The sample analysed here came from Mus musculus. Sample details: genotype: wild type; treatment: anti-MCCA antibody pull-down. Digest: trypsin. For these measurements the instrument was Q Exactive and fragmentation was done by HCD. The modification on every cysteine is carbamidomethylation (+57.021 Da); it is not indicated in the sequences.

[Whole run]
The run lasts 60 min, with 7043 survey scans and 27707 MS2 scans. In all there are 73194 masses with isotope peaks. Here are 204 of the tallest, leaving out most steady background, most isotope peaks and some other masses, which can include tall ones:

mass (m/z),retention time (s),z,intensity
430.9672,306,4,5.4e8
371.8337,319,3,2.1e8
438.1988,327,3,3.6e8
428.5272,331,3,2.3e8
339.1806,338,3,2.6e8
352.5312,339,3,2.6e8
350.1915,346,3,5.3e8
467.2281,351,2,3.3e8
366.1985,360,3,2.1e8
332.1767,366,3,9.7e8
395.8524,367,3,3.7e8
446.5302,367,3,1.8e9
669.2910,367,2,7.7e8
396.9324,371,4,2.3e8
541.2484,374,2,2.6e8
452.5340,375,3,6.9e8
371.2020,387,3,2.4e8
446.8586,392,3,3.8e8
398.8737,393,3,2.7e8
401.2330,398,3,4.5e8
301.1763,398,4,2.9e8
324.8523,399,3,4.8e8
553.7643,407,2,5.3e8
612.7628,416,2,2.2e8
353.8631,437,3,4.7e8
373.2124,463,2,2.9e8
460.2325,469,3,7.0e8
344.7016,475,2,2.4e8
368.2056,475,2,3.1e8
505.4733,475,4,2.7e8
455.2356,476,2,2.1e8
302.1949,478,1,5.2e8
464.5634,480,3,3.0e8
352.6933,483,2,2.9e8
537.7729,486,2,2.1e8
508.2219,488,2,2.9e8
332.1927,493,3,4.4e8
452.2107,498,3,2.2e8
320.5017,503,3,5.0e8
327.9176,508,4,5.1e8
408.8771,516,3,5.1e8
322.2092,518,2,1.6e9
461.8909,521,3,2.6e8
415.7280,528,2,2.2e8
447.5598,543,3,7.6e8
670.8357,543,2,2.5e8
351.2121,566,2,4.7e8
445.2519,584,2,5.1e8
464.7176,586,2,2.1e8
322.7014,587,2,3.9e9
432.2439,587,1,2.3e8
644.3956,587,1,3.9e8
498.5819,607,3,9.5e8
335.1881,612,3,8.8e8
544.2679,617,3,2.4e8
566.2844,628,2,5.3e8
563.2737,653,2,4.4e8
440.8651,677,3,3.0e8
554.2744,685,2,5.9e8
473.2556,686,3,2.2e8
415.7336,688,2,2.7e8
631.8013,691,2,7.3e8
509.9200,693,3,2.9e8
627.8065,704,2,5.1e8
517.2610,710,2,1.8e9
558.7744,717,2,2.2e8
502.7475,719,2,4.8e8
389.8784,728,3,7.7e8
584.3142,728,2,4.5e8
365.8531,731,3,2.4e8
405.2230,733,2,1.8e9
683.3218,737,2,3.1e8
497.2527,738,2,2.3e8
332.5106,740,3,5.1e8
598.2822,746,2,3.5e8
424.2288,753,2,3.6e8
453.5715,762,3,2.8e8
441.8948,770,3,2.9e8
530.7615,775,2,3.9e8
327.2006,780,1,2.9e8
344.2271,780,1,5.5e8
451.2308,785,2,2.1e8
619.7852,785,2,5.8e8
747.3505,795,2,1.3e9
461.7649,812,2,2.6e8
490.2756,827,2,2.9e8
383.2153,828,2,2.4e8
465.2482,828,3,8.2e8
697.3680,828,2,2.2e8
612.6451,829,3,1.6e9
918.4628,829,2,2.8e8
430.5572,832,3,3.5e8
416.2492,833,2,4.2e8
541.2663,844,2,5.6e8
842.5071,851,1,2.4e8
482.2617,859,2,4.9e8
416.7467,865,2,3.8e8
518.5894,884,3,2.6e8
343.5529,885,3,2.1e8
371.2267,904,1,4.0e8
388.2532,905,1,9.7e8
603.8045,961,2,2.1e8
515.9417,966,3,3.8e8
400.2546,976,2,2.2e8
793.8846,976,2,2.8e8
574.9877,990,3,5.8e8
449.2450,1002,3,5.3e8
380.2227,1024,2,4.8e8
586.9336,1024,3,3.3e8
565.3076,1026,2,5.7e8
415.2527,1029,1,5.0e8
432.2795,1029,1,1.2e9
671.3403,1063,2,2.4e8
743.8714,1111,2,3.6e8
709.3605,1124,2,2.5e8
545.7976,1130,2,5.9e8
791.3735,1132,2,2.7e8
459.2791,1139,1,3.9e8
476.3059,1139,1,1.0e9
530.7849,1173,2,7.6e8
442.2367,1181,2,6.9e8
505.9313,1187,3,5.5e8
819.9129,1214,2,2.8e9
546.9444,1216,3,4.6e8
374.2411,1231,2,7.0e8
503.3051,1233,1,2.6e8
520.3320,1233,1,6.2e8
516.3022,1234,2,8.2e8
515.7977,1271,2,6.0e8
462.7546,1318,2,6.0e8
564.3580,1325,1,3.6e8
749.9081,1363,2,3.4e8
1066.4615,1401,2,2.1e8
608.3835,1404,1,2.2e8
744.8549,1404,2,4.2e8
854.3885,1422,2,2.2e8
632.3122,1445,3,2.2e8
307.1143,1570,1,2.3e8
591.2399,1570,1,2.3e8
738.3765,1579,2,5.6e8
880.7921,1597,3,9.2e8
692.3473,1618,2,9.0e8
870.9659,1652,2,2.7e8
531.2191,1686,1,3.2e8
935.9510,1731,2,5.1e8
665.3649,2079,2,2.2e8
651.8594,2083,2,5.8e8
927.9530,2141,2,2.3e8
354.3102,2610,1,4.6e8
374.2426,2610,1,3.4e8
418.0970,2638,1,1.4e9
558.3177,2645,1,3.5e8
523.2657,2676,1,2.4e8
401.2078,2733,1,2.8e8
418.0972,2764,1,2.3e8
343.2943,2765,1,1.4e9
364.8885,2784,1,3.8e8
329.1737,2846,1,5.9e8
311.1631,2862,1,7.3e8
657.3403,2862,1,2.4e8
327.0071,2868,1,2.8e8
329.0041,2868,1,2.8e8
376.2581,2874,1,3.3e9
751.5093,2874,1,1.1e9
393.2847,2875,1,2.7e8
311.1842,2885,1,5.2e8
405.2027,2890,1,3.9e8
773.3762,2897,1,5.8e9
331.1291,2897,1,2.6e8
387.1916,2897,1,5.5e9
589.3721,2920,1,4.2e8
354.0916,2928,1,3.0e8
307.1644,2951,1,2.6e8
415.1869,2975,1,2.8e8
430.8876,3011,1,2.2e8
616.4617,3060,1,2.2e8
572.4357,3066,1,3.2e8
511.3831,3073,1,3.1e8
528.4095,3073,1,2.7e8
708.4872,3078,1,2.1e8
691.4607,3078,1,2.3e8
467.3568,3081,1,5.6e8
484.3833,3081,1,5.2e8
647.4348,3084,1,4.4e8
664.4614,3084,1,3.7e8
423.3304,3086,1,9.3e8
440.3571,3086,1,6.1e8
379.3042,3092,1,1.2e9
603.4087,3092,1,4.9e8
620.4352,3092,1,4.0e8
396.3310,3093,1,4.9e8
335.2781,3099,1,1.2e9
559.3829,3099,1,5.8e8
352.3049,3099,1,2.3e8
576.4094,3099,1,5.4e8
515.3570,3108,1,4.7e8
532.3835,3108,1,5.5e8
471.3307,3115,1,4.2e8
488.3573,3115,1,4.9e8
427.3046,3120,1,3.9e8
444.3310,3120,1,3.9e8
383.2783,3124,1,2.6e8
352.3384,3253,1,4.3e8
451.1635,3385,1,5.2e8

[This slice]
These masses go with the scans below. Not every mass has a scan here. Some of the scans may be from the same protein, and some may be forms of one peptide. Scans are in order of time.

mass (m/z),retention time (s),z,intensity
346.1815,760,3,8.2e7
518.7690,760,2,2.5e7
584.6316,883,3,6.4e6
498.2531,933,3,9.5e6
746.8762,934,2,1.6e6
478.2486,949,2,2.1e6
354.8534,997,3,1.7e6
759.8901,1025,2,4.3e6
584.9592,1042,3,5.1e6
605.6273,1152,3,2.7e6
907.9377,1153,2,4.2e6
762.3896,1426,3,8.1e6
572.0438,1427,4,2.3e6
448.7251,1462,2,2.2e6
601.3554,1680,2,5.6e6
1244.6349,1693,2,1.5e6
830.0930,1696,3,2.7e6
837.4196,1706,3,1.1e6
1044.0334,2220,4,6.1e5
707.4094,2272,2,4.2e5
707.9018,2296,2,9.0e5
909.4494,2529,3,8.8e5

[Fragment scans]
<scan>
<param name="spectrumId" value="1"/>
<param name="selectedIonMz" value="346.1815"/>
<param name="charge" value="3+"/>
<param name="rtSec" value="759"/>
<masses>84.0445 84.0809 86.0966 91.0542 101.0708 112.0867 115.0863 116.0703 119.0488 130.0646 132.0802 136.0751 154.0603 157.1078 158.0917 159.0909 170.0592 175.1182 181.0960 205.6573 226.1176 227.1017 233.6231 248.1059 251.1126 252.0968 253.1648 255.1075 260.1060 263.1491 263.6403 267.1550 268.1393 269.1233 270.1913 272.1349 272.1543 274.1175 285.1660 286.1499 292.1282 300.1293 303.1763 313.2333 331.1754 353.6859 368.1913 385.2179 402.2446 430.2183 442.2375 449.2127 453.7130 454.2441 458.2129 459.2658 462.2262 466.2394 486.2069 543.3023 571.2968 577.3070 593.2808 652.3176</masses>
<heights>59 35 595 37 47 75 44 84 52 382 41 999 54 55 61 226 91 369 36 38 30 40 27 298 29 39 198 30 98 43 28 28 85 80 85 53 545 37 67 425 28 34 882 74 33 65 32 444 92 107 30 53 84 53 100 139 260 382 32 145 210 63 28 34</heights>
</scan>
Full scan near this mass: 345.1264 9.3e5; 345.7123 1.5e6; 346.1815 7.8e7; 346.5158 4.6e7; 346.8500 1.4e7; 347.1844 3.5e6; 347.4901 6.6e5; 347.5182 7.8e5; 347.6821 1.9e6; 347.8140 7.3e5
Annotated peaks:
| m/z | ion |
|---|---|
| 84.0445 | Q-NH3 immonium |
| 86.0966 | L/I immonium |
| 101.0708 | Q immonium |
| 112.0867 | R-NH3 immonium |
| 136.0751 | Y immonium |
| 157.1078 | y1-H2O |
| 158.0917 | y1-NH3 |
| 159.0909 | W immonium |
| 175.1182 | y1 |
| 233.6231 | y3++ |
| 253.1648 | b2-NH3 |
| 270.1913 | b2 |
| 272.1349 | RD internal |
| 285.1660 | y2-H2O |
| 286.1499 | b4++ |
| 292.1282 | YQ internal |
| 303.1763 | y2 |
| 368.1913 | b3-NH3 |
| 385.2179 | b3 |
| 449.2127 | y3-NH3 |
| 453.7130 | y6-NH3++ |
| 458.2129 | RDW internal |
| 462.2262 | y6++ |
| 466.2394 | y3 |
| 543.3023 | a4 |
| 571.2968 | b4 |
| 652.3176 | y4 |
Best candidate: IRDWYQR
How sure: confident, 99%

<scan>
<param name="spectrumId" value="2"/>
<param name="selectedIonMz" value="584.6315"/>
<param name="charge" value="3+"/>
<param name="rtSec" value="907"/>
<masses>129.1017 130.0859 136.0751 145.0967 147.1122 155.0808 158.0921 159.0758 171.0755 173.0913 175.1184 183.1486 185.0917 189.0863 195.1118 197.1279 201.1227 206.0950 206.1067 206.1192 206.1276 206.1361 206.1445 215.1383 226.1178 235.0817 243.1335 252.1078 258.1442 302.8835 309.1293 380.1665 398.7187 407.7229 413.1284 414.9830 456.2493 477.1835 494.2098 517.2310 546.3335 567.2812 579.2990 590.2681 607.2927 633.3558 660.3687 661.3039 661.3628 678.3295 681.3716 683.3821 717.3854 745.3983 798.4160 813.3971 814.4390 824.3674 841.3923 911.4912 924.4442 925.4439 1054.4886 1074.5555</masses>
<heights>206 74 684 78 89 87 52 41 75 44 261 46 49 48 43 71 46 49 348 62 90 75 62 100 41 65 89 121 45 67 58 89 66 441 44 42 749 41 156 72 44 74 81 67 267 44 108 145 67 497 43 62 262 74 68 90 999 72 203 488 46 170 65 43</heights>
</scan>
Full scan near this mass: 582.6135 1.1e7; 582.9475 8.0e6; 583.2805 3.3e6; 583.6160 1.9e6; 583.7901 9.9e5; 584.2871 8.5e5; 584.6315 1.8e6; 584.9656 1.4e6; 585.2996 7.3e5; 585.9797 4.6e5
Annotated peaks:
| m/z | ion |
|---|---|
| 136.0751 | Y immonium |
| 155.0808 | PG internal |
| 158.0921 | y1-NH3 |
| 171.0755 | ST-H2O internal |
| 175.1184 | y1 |
| 185.0917 | SP internal |
| 189.0863 | ST internal |
| 195.1118 | PP internal |
| 235.0817 | b2-NH3 |
| 252.1078 | b2 |
| 309.1293 | b3 |
| 380.1665 | b4 |
| 398.7187 | y8-H2O++ |
| 407.7229 | y8++ |
| 456.2493 | y9++ |
| 477.1835 | b5-NH3 |
| 494.2098 | b5 |
| 579.2990 | a6 |
| 590.2681 | b6-NH3 |
| 607.2927 | b6 |
| 660.3687 | y6 |
| 661.3039 | b7-NH3 |
| 678.3295 | b7 |
| 717.3854 | y7 |
| 813.3971 | a8 |
| 814.4390 | y8 |
| 824.3674 | b8-NH3 |
| 841.3923 | b8 |
| 911.4912 | y9 |
| 1074.5555 | y10 |
Best candidate: NHGANLAYPPGSTSPIR
How sure: confident, 99%

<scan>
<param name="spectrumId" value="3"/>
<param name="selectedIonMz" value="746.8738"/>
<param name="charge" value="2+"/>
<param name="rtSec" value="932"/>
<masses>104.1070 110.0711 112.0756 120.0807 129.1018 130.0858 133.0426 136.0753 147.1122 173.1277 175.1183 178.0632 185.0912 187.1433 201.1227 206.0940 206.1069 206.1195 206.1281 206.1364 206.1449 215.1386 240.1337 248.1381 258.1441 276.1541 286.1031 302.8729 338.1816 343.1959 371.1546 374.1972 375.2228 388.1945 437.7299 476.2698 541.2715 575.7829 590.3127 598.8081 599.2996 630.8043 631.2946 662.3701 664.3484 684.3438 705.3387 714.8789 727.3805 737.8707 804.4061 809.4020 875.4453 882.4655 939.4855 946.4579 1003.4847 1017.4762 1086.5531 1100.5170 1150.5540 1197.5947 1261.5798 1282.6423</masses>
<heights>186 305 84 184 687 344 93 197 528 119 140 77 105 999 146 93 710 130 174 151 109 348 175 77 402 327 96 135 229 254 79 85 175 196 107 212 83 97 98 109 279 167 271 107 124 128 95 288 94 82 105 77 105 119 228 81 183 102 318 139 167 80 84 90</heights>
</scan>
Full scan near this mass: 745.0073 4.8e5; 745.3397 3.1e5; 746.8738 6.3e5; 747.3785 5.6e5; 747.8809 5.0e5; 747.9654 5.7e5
Annotated peaks:
| m/z | ion |
|---|---|
| 110.0711 | H immonium |
| 120.0807 | F immonium |
| 129.1018 | y1-H2O |
| 130.0858 | y1-NH3 |
| 147.1122 | y1 |
| 173.1277 | VT-CO internal |
| 187.1433 | a2 |
| 201.1227 | VT internal |
| 215.1386 | b2 |
| 258.1441 | y2-H2O |
| 276.1541 | y2 |
| 343.1959 | b3 |
| 375.2228 | y3 |
| 476.2698 | y4 |
| 575.7829 | y10++ |
| 630.8043 | y11-H2O++ |
| 631.2946 | y11-NH3++ |
| 662.3701 | y6 |
| 684.3438 | b6 |
| 714.8789 | prec-CH4SO++ |
| 737.8707 | prec-H2O++ |
| 809.4020 | y7 |
| 882.4655 | y8-CH4SO |
| 939.4855 | y9-CH4SO |
| 946.4579 | y8 |
| 1003.4847 | y9 |
| 1017.4762 | b9 |
| 1086.5531 | y10-CH4SO |
| 1100.5170 | b10-H2O |
| 1150.5540 | y10 |
| 1261.5798 | y11-NH3 |
| 1282.6423 | b12-CH4SO |
Best candidate: TLQFGHM[Oxidation]SVTVEK
How sure: confident, 99%

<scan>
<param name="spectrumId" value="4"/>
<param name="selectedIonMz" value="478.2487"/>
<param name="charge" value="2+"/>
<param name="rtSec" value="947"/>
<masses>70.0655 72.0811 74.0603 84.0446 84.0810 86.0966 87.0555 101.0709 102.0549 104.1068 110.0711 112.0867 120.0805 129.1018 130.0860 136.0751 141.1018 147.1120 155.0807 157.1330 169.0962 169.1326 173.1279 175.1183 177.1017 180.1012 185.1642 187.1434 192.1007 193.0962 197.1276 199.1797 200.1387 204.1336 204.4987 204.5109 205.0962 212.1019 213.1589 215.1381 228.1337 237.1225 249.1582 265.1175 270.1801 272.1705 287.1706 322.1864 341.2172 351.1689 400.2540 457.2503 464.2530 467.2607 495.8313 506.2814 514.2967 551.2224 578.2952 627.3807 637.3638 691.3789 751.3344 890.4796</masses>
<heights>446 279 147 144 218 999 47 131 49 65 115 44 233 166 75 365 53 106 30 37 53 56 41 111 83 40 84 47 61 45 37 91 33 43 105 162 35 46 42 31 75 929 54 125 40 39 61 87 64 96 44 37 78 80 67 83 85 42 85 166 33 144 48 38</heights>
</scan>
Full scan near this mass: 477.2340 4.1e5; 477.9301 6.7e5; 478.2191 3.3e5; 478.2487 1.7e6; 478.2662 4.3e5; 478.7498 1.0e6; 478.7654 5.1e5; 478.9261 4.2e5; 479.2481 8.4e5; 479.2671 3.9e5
Annotated peaks:
| m/z | ion |
|---|---|
| 74.0603 | a1 |
| 84.0810 | K-NH3 immonium |
| 86.0966 | L/I immonium |
| 87.0555 | N immonium |
| 129.1018 | y1-H2O |
| 130.0860 | y1-NH3 |
| 136.0751 | Y immonium |
| 147.1120 | y1 |
| 200.1387 | LN-CO internal |
| 204.1336 | y2 |
| 228.1337 | LN internal |
| 237.1225 | a2 |
| 265.1175 | b2 |
| 287.1706 | y3-CH4SO |
| 341.2172 | LNL internal |
| 351.1689 | y3 |
| 400.2540 | y4-CH4SO |
| 464.2530 | y4 |
| 514.2967 | y5-CH4SO |
| 578.2952 | y5 |
| 627.3807 | y6-CH4SO |
| 691.3789 | y6 |
Best candidate: TYLNLM[Oxidation]GK
How sure: confident, 99%

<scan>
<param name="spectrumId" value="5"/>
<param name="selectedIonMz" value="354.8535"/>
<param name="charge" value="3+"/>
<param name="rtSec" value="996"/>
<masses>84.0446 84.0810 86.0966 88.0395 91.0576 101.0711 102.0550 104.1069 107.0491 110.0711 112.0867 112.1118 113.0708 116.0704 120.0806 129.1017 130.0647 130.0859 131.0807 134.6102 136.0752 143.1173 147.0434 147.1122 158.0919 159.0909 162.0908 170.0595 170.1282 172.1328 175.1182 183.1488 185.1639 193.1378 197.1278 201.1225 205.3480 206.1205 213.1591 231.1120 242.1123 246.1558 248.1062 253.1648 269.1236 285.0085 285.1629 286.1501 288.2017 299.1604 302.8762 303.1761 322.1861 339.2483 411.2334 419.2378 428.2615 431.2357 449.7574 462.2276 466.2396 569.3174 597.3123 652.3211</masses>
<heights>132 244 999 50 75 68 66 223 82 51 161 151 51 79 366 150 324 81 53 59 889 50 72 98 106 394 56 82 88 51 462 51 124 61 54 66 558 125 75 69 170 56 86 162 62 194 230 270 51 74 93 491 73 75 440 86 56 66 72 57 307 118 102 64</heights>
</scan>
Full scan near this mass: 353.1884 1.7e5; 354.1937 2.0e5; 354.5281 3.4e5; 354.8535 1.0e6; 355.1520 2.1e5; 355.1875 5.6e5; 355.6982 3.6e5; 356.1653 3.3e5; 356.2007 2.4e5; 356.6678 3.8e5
Relative to scan 1, this peptide measures about 26.02 Da heavier. Shared peaks include scan 1's y1, y2, y3, y4 and y6++. Moved by the same mass, divided by the ion's charge: scan 1's b3 to 411.2334, b4 to 597.3123, b4++ to 299.1604.
Annotated peaks:
| m/z | ion |
|---|---|
| 84.0446 | Q-NH3 immonium |
| 86.0966 | L/I immonium |
| 88.0395 | D immonium |
| 101.0711 | Q immonium |
| 112.0867 | R-NH3 immonium |
| 112.1118 | a1 |
| 136.0752 | Y immonium |
| 158.0919 | y1-NH3 |
| 159.0909 | W immonium |
| 175.1182 | y1 |
| 206.1205 | b3++ |
| 286.1501 | y2-NH3 |
| 299.1604 | b4++ |
| 303.1761 | y2 |
| 411.2334 | b3 |
| 462.2276 | y6++ |
| 466.2396 | y3 |
| 569.3174 | a4 |
| 597.3123 | b4 |
| 652.3211 | y4 |
Best candidate: [Delta:H(2)C(2)]-IRDWYQR
How sure: probable, 85%

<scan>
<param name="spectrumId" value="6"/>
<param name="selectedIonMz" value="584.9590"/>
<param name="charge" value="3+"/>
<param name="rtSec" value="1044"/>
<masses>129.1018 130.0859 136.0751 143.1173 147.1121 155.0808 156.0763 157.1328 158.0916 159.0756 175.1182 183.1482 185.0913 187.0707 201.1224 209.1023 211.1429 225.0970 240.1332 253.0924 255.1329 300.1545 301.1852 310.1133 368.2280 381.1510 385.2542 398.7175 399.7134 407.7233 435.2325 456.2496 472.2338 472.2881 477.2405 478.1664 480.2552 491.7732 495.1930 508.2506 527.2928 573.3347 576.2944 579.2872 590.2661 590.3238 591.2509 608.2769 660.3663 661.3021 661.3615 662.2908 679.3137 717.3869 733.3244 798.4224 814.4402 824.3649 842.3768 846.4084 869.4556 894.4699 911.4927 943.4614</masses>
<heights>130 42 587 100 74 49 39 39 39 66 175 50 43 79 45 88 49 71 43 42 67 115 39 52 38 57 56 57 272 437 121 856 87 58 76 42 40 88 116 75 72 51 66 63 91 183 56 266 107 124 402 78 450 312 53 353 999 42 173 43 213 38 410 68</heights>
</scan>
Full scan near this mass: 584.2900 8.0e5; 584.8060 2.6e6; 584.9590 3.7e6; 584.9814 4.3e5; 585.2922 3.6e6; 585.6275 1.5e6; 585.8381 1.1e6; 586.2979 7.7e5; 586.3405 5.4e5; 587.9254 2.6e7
Relative to scan 2, the neutral mass is about 0.98 Da heavier. Recurring here: that scan's y1, y6, y7, y8, y8++, y9 and y9++. Moved by the same mass: that scan's b2 to 253.0924, b3 to 310.1133, b4 to 381.1510, b5 to 495.1930, b6 to 608.2769.
Annotated peaks:
| m/z | ion |
|---|---|
| 136.0751 | Y immonium |
| 155.0808 | PG internal |
| 158.0916 | y1-NH3 |
| 175.1182 | y1 |
| 183.1482 | PI-CO internal |
| 185.0913 | SP internal |
| 211.1429 | PI internal |
| 225.0970 | a2 |
| 253.0924 | b2 |
| 310.1133 | b3 |
| 368.2280 | y3-NH3 |
| 381.1510 | b4 |
| 385.2542 | y3 |
| 398.7175 | y8-H2O++ |
| 407.7233 | y8++ |
| 456.2496 | y9++ |
| 472.2881 | y4 |
| 478.1664 | b5-NH3 |
| 495.1930 | b5 |
| 573.3347 | y5 |
| 579.2872 | prec-NH3+++ |
| 590.2661 | b6-H2O |
| 591.2509 | b6-NH3 |
| 608.2769 | b6 |
| 660.3663 | y6 |
| 661.3021 | b7-H2O |
| 662.2908 | b7-NH3 |
| 679.3137 | b7 |
| 717.3869 | y7 |
| 814.4402 | y8 |
| 824.3649 | b8-H2O |
| 842.3768 | b8 |
| 894.4699 | y9-NH3 |
| 911.4927 | y9 |
Best candidate: N[Deamidated]HGANLAYPPGSTSPIR
How sure: confident, 98%

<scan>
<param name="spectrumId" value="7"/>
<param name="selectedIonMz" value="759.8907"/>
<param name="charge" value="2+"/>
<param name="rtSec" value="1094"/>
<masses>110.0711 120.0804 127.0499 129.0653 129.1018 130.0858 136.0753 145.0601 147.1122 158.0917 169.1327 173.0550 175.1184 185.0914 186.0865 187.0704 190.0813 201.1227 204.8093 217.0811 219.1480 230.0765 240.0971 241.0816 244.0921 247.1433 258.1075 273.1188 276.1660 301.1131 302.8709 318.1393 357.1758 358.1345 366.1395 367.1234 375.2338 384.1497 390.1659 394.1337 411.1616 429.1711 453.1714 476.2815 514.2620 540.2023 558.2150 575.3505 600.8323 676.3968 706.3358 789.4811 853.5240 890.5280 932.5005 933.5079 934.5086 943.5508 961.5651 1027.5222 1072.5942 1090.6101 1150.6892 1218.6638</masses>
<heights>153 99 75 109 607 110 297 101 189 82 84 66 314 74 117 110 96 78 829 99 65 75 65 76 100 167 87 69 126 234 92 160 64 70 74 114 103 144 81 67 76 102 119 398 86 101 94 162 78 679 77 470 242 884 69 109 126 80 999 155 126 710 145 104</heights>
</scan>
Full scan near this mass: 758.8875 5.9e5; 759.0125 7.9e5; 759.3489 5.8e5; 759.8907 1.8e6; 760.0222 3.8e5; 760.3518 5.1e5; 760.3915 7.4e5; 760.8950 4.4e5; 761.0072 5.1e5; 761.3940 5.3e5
Annotated peaks:
| m/z | ion |
|---|---|
| 129.0653 | b2 |
| 145.0601 | GN[Deamidated]-CO internal |
| 158.0917 | y1-NH3 |
| 173.0550 | GN[Deamidated] internal |
| 175.1184 | y1 |
| 186.0865 | GQ internal |
| 201.1227 | TV internal |
| 230.0765 | GN[Deamidated]G internal |
| 240.0971 | QE-H2O internal |
| 244.0921 | b3 |
| 258.1075 | QE internal |
| 273.1188 | a4 |
| 276.1660 | y2 |
| 301.1131 | b4 |
| 358.1345 | GN[Deamidated]GQ internal |
| 375.2338 | y3 |
| 411.1616 | b5-H2O |
| 429.1711 | b5 |
| 476.2815 | y4 |
| 540.2023 | b6-H2O |
| 558.2150 | b6 |
| 575.3505 | y5 |
| 600.8323 | y11-H2O++ |
| 676.3968 | y6 |
| 789.4811 | y7 |
| 890.5280 | y8 |
| 943.5508 | y9-H2O |
| 961.5651 | y9 |
| 1072.5942 | y10-H2O |
| 1090.6101 | y10 |
| 1218.6638 | y11 |
Best candidate: AGN[Deamidated]GQEATITVTVTR
How sure: confident, 98%

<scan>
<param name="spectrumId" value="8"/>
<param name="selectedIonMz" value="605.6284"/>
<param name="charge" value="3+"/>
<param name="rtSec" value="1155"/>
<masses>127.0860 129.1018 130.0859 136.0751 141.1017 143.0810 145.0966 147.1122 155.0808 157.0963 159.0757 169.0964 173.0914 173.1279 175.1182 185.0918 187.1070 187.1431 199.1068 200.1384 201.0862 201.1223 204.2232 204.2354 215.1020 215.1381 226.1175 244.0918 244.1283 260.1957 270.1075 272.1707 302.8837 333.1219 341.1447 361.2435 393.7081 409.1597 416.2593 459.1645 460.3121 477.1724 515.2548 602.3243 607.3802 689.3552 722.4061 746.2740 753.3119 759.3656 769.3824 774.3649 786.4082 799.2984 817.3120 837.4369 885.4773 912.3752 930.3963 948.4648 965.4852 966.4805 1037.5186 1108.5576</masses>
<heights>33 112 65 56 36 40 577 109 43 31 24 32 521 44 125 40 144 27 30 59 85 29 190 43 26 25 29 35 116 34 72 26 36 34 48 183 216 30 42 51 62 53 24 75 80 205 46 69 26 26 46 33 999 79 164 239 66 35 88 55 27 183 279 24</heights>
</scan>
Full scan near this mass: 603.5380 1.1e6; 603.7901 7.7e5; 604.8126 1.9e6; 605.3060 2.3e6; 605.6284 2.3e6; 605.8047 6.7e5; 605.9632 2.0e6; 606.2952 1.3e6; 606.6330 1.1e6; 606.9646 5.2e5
Annotated peaks:
| m/z | ion |
|---|---|
| 175.1182 | y1 |
| 244.0918 | GDA internal |
| 270.1075 | PGD internal |
| 333.1219 | b3 |
| 341.1447 | PGDA internal |
| 393.7081 | y7++ |
| 416.2593 | y3 |
| 459.1645 | b5-H2O |
| 477.1724 | b5 |
| 602.3243 | y5 |
| 689.3552 | y6 |
| 746.2740 | b8 |
| 753.3119 | b9-CH4SO |
| 769.3824 | y7-NH3 |
| 786.4082 | y7 |
| 799.2984 | b9-H2O |
| 817.3120 | b9 |
| 885.4773 | y8 |
| 930.3963 | b10 |
Best candidate: M[Oxidation]GQGSPGDALVPSGEQLR
How sure: confident, 99%

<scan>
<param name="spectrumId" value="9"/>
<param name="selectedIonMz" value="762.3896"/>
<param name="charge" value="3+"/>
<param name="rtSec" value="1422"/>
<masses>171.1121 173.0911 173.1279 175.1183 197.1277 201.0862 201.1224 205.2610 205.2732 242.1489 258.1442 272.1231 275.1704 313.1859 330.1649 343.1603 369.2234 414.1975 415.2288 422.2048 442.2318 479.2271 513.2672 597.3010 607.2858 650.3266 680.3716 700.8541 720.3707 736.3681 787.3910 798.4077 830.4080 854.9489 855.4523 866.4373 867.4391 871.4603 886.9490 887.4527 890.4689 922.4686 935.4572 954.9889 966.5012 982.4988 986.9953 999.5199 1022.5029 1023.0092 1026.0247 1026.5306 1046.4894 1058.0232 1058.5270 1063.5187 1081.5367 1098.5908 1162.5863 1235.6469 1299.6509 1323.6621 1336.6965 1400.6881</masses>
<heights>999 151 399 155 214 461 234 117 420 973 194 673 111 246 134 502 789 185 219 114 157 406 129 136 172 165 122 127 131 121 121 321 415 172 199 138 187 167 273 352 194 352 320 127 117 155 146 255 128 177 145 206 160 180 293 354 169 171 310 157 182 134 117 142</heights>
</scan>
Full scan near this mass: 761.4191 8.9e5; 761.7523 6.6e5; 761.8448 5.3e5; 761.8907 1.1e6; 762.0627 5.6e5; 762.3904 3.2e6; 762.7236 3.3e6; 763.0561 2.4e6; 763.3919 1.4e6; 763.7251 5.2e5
Annotated peaks:
| m/z | ion |
|---|---|
| 171.1121 | b2 |
| 173.0911 | TA internal |
| 201.0862 | AE internal |
| 242.1489 | b3 |
| 258.1442 | y2-NH3 |
| 272.1231 | AAE internal |
| 275.1704 | y2 |
| 313.1859 | b4 |
| 343.1603 | AAEA internal |
| 415.2288 | y4-CH4SO |
| 422.2048 | y3 |
| 442.2318 | b5 |
| 479.2271 | y4 |
| 513.2672 | b6 |
| 607.2858 | y5 |
| 650.3266 | y11++ |
| 700.8541 | y12++ |
| 720.3707 | y6 |
| 736.3681 | y13++ |
| 798.4077 | y15-CH4SO++ |
| 830.4080 | y15++ |
| 854.9489 | y16-CH4SO++ |
| 855.4523 | y16-CH4SO++ M+1 |
| 871.4603 | y8-CH4SO |
| 886.9490 | y16++ |
| 887.4527 | y16++ M+1 |
| 890.4689 | y17-CH4SO++ |
| 922.4686 | y17++ |
| 935.4572 | y8 |
| 954.9889 | y18-CH4SO++ |
| 986.9953 | y18++ |
| 999.5199 | y9-CH4SO |
| 1022.5029 | y19++ |
| 1023.0092 | y19++ M+1 |
| 1026.0247 | y20-CH4SO++ |
| 1026.5306 | y20-CH4SO++ M+1 |
| 1046.4894 | y9-NH3 |
| 1058.0232 | y20++ |
| 1058.5270 | y20++ M+1 |
| 1063.5187 | y9 |
| 1098.5908 | y10-CH4SO |
| 1162.5863 | y10 |
| 1235.6469 | y11-CH4SO |
| 1299.6509 | y11 |
| 1336.6965 | y12-CH4SO |
| 1400.6881 | y12 |
Best candidate: AVAAEALSTATHVQSQLQGM[Oxidation]QK
How sure: confident, 99%
Another precursor seems to contribute: TVELDVADVPDPPR/2 at m/z 761.89, with y1 175.1183, b2 201.1224, b3 330.1649, y3 369.2234, y6 680.3716, y8 866.4373

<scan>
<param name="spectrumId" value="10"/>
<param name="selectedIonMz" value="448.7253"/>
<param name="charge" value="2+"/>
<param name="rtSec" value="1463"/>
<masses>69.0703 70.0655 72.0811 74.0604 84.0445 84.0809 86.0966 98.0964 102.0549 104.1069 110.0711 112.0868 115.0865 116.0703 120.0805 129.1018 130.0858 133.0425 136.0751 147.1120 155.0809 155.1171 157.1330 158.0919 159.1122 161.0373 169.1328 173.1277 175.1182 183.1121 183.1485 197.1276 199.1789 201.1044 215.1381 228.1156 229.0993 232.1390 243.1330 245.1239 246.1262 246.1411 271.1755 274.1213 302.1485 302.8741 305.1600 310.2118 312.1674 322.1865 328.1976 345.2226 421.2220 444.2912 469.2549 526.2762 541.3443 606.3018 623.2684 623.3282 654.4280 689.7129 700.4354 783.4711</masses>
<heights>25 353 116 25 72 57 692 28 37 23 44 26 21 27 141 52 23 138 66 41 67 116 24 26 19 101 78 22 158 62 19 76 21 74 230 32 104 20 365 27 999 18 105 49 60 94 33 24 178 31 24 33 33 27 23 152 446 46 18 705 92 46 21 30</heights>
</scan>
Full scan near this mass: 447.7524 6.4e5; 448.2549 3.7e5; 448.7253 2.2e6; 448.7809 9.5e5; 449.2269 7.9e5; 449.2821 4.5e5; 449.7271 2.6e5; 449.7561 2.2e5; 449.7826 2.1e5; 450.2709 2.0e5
Annotated peaks:
| m/z | ion |
|---|---|
| 70.0655 | P immonium |
| 86.0966 | L/I immonium |
| 112.0868 | R-NH3 immonium |
| 120.0805 | F immonium |
| 133.0425 | a1 |
| 155.0809 | PG internal |
| 158.0919 | y1-NH3 |
| 175.1182 | y1 |
| 246.1262 | a2 |
| 274.1213 | b2 |
| 302.1485 | PGF internal |
| 305.1600 | y2-NH3 |
| 312.1674 | y5++ |
| 322.1865 | y2 |
| 469.2549 | y3 |
| 526.2762 | y4 |
| 606.3018 | y5-NH3 |
| 623.3282 | y5 |
Best candidate: CLPGFFR
How sure: confident, 99%

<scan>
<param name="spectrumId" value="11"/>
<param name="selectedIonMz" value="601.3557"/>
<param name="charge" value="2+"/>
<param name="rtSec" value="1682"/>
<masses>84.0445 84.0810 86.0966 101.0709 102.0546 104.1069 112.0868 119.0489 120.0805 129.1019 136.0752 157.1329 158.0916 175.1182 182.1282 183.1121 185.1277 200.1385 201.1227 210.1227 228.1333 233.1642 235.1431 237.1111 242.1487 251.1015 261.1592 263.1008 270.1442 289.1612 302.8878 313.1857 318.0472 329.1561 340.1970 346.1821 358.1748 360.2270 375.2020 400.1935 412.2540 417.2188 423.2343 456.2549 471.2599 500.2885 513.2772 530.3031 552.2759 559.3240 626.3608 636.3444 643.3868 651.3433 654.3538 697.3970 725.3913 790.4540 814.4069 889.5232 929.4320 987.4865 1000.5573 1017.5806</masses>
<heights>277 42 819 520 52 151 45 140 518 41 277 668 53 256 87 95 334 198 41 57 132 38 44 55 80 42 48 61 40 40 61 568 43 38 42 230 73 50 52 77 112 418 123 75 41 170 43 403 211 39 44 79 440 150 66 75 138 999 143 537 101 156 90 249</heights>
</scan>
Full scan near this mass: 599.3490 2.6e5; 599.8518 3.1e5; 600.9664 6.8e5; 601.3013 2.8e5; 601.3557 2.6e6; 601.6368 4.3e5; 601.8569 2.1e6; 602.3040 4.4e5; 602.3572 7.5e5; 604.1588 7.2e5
Annotated peaks:
| m/z | ion |
|---|---|
| 84.0445 | Q-NH3 immonium |
| 86.0966 | L/I immonium |
| 101.0709 | Q immonium |
| 112.0868 | R-NH3 immonium |
| 120.0805 | F immonium |
| 157.1329 | a2 |
| 158.0916 | y1-NH3 |
| 175.1182 | y1 |
| 185.1277 | b2 |
| 200.1385 | QV-CO internal |
| 228.1333 | QV internal |
| 233.1642 | FL-CO internal |
| 242.1487 | IQ internal |
| 261.1592 | FL internal |
| 289.1612 | y2 |
| 313.1857 | b3 |
| 329.1561 | y3-NH3 |
| 346.1821 | y3 |
| 360.2270 | VFL internal |
| 375.2020 | QVF internal |
| 400.1935 | y4-NH3 |
| 412.2540 | b4 |
| 417.2188 | y4 |
| 513.2772 | y5-NH3 |
| 530.3031 | y5 |
| 559.3240 | b5 |
| 626.3608 | y6-NH3 |
| 643.3868 | y6 |
| 790.4540 | y7 |
| 889.5232 | y8 |
| 1000.5573 | y9-NH3 |
| 1017.5806 | y9 |
Best candidate: AIQVFLLAGNR
How sure: confident, 99%
Another precursor seems to contribute: GRELPTAFDYVEFTR/3 at m/z 600.97, with y3 423.2343, b4 456.2549, y4 552.2759, y5 651.3433, b6 654.3538, b7 725.3913, y6 814.4069, y7 929.4320, b9 987.4865

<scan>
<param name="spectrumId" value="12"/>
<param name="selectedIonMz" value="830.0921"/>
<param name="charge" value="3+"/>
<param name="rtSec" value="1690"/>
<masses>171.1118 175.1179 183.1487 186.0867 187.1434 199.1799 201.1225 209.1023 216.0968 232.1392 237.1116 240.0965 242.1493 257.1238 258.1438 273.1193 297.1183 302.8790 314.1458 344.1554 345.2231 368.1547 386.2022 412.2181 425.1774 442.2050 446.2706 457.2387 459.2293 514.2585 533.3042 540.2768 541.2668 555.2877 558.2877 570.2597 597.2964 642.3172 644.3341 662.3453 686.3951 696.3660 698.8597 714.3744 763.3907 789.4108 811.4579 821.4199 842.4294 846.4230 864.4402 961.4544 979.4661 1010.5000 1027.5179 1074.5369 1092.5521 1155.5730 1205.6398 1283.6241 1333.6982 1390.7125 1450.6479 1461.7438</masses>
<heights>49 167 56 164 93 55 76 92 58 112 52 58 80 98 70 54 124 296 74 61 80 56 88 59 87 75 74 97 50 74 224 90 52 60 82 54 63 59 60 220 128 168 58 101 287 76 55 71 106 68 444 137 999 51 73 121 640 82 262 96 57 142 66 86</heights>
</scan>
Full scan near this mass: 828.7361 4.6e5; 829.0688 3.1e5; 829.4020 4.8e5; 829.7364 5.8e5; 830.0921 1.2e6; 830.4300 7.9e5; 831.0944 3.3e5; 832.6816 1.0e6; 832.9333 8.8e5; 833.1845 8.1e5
Annotated peaks:
| m/z | ion |
|---|---|
| 171.1118 | b2 |
| 175.1179 | y1 |
| 186.0867 | QG internal |
| 216.0968 | SQ internal |
| 232.1392 | y2 |
| 242.1493 | QL internal |
| 257.1238 | GQA internal |
| 258.1438 | b3 |
| 273.1193 | GSQ internal |
| 314.1458 | QGQ internal |
| 344.1554 | GSQA internal |
| 345.2231 | y3 |
| 386.2022 | b4 |
| 446.2706 | y4 |
| 457.2387 | b5 |
| 533.3042 | y5 |
| 540.2768 | b6-H2O |
| 541.2668 | b6-NH3 |
| 558.2877 | b6 |
| 597.2964 | b7-H2O |
| 644.3341 | y6-H2O |
| 662.3453 | y6 |
| 696.3660 | b8-H2O |
| 714.3744 | b8 |
| 763.3907 | y7 |
| 842.4294 | b9 |
| 846.4230 | y8-H2O |
| 864.4402 | y8 |
| 961.4544 | y9-H2O |
| 979.4661 | y9 |
| 1027.5179 | b11 |
| 1074.5369 | y10-H2O |
| 1092.5521 | y10 |
| 1155.5730 | b13 |
| 1205.6398 | y11 |
| 1283.6241 | b14 |
| 1333.6982 | y12 |
| 1390.7125 | y13 |
| 1461.7438 | y14 |
Best candidate: LGSQATGVQGQAGQLLDTTESTLGR
How sure: confident, 99%

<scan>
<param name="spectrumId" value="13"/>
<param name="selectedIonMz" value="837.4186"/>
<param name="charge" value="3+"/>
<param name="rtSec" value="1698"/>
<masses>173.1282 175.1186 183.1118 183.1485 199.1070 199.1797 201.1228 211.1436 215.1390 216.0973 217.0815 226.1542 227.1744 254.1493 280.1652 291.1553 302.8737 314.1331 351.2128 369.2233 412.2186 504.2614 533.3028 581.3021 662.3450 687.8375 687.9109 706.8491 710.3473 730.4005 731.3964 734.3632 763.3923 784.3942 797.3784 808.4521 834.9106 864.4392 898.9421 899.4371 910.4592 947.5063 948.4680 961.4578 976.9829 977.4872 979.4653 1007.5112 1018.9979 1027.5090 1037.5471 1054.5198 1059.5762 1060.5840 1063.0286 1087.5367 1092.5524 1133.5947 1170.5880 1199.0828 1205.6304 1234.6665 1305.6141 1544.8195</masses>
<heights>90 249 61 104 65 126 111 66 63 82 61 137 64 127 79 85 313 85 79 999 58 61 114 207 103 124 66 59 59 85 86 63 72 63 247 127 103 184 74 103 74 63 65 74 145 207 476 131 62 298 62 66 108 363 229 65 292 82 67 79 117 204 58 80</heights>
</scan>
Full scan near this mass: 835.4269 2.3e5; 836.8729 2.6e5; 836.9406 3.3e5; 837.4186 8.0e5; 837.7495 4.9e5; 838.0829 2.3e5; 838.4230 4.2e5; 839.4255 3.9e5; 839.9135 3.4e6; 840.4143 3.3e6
Annotated peaks: nothing assigned
Best candidate: none found

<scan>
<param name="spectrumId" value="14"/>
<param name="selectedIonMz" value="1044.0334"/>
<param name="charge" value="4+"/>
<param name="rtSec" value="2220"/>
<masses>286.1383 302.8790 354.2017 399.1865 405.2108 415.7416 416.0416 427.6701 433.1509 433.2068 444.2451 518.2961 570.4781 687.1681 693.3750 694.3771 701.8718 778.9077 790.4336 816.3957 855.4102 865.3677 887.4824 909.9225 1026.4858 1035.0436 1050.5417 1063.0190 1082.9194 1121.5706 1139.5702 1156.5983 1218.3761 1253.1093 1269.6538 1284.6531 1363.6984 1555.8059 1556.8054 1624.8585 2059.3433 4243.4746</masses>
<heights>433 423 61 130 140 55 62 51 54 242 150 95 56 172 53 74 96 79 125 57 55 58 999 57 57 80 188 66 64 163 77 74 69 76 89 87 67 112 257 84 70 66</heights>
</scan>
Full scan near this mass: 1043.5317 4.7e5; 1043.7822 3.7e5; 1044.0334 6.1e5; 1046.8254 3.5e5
Annotated peaks:
| m/z | ion |
|---|---|
| 286.1383 | b3 |
| 405.2108 | a4 |
| 433.2068 | b4 |
| 444.2451 | y8++ |
| 693.3750 | y6 |
| 694.3771 | y6 M+1 |
| 790.4336 | y7 |
| 887.4824 | y8 |
| 1050.5417 | y9 |
| 1121.5706 | y10 |
| 1363.6984 | y12 |
Best candidate: GDIFIPYESRPDVVLQGNQM[Oxidation]SIAFLELAYPPPGQVHR at M+3
How sure: possible, 40%
Competing matches: GDIFIPYESRP[Oxidation]DVVLQGNQMSIAFLELAYPPPGQVHR at M+3 - unlikely, 5%; GDIFIP[Oxidation]YESRPDVVLQGNQMSIAFLELAYPPPGQVHR at M+3 - unlikely, 5%
The fragments leave the site open.

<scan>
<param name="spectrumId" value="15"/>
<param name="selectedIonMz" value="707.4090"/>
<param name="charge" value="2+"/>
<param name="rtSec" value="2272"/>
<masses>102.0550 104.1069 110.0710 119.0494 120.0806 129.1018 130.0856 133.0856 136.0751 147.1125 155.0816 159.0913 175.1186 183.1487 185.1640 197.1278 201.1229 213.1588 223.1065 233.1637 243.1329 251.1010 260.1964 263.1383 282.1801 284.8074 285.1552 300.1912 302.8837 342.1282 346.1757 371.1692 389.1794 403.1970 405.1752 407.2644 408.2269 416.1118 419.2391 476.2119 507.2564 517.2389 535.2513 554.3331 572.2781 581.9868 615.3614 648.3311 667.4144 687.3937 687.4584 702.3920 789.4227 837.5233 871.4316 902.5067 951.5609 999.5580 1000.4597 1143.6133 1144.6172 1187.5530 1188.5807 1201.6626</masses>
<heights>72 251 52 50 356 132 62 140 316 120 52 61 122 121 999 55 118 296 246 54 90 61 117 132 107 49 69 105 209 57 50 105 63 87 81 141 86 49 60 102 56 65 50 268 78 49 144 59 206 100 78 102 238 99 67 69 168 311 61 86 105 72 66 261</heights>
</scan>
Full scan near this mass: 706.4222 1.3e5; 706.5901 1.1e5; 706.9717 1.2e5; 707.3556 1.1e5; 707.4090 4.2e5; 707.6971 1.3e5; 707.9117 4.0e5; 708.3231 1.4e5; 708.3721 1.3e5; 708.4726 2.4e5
Annotated peaks:
| m/z | ion |
|---|---|
| 120.0806 | F immonium |
| 129.1018 | y1-H2O |
| 130.0856 | y1-NH3 |
| 136.0751 | Y immonium |
| 147.1125 | y1 |
| 185.1640 | a2 |
| 213.1588 | b2 |
| 223.1065 | SY-CO internal |
| 251.1010 | SY internal |
| 260.1964 | y2 |
| 282.1801 | b3-H2O |
| 285.1552 | NGI internal |
| 300.1912 | b3 |
| 407.2644 | y3 |
| 408.2269 | IFF internal |
| 554.3331 | y4 |
| 667.4144 | y5 |
| 837.5233 | y7 |
| 951.5609 | y8 |
| 1201.6626 | y10 |
Best candidate: LVSYNGIIFFLK
How sure: confident, 99%

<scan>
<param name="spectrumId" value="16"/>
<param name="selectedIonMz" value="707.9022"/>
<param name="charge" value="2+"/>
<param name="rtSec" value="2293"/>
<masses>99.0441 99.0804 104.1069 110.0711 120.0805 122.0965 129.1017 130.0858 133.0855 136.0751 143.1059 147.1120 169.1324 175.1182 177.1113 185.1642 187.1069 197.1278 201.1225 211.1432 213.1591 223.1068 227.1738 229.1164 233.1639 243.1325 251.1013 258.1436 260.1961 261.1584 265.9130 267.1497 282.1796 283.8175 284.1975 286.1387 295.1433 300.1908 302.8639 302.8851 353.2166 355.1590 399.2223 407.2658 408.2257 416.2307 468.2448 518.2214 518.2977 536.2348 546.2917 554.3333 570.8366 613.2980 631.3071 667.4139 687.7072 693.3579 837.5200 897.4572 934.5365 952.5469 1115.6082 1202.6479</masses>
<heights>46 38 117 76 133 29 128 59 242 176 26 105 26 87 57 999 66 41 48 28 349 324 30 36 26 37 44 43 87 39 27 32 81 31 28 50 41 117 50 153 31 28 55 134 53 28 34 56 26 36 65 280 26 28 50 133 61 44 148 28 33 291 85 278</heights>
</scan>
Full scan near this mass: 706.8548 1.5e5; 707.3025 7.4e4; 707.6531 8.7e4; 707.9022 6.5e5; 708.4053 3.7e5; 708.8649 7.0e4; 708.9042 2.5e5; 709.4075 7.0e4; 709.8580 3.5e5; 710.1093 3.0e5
Relative to scan 15, this peptide measures about 0.99 Da heavier. The peaks in common include scan 15's b2, b3, y1, y2, y3, y4, y5 and y7. Moved by the same mass: that scan's y8 to 952.5469, y10 to 1202.6479.
Annotated peaks:
| m/z | ion |
|---|---|
| 120.0805 | F immonium |
| 129.1017 | y1-H2O |
| 130.0858 | y1-NH3 |
| 136.0751 | Y immonium |
| 147.1120 | y1 |
| 185.1642 | a2 |
| 187.1069 | VS internal |
| 213.1591 | b2 |
| 223.1068 | SY-CO internal |
| 227.1738 | II internal |
| 233.1639 | IF-CO internal |
| 251.1013 | SY internal |
| 260.1961 | y2 |
| 261.1584 | IF internal |
| 267.1497 | FF-CO internal |
| 282.1796 | b3-H2O |
| 284.1975 | GII internal |
| 286.1387 | N[Deamidated]GI internal |
| 295.1433 | FF internal |
| 300.1908 | b3 |
| 399.2223 | N[Deamidated]GII internal |
| 407.2658 | y3 |
| 408.2257 | IFF internal |
| 554.3333 | y4 |
| 667.4139 | y5 |
| 837.5200 | y7 |
| 952.5469 | y8 |
| 1115.6082 | y9 |
| 1202.6479 | y10 |
Best candidate: LVSYN[Deamidated]GIIFFLK
How sure: confident, 99%

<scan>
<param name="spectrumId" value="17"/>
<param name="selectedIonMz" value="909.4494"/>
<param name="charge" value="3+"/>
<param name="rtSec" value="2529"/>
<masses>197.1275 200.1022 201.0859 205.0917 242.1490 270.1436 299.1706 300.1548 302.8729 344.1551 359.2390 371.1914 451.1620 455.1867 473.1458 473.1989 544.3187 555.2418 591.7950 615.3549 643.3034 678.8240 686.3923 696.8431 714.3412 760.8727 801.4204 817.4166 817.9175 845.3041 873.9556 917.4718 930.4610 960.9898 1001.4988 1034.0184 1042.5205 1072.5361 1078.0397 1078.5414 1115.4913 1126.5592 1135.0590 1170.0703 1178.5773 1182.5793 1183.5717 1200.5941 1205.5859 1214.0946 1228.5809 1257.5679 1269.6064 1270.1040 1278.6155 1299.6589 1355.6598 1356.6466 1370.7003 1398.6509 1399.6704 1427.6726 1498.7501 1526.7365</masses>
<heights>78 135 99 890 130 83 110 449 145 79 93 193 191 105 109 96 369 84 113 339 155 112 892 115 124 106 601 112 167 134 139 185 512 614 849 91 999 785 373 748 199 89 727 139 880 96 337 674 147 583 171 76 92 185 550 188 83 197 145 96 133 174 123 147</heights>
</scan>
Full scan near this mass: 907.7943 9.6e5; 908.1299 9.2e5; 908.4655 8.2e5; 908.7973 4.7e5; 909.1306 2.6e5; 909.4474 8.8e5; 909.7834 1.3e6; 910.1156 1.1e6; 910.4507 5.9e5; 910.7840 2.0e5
Annotated peaks: nothing assigned
Best candidate: not identified

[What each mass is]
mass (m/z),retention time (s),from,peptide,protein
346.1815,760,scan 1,IRDWYQR,"KRT14 of Homo sapiens (or a close relative), a contaminant"
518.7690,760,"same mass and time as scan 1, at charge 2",IRDWYQR,"KRT14 of Homo sapiens (or a close relative), a contaminant"
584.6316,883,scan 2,NHGANLAYPPGSTSPIR,Hspg2
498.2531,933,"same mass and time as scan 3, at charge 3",TLQFGHM[Oxidation]SVTVEK,Lama5
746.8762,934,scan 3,TLQFGHM[Oxidation]SVTVEK,Lama5
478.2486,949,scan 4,TYLNLM[Oxidation]GK,Pkp1
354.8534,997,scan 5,[Delta:H(2)C(2)]-IRDWYQR,"KRT14 of Homo sapiens (or a close relative), a contaminant"
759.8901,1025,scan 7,AGN[Deamidated]GQEATITVTVTR,Hspg2
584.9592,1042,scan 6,N[Deamidated]HGANLAYPPGSTSPIR,Hspg2
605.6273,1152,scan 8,M[Oxidation]GQGSPGDALVPSGEQLR,Lama5
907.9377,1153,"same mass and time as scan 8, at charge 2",M[Oxidation]GQGSPGDALVPSGEQLR,Lama5
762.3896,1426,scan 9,AVAAEALSTATHVQSQLQGM[Oxidation]QK,Lama5
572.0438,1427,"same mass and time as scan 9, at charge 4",AVAAEALSTATHVQSQLQGM[Oxidation]QK,Lama5
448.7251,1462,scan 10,CLPGFFR,Lama5
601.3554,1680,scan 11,AIQVFLLAGNR,Lama5
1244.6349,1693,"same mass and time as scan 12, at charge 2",LGSQATGVQGQAGQLLDTTESTLGR,Lama5
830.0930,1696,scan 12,LGSQATGVQGQAGQLLDTTESTLGR,Lama5
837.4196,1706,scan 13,unassigned,-
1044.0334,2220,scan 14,GDIFIPYESRPDVVLQGNQM[Oxidation]SIAFLELAYPPPGQVHR at M+3 (only a guess),"Lama5, if the peptide is right"
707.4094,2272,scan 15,LVSYNGIIFFLK,Lama5
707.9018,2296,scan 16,LVSYN[Deamidated]GIIFFLK,Lama5
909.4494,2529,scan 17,unassigned,-

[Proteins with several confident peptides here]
- Scans 2, 6 and 7: 2 peptides of Basement membrane-specific heparan sulfate proteoglycan core protein (Hspg2, E9PZ16). These scans cover residues 2313-2344 of its 4383 residues.
- Scans 3, 8, 9, 10, 11, 12, 15 and 16: 7 peptides of Laminin subunit alpha-5 (Lama5, Q61001). These scans cover residues 413-419, 2252-2276, 2298-2315, 2636-2657, 2840-2852, 2976-2987 and 3030-3040 of its 3718 residues. Scan 14 may belong here too.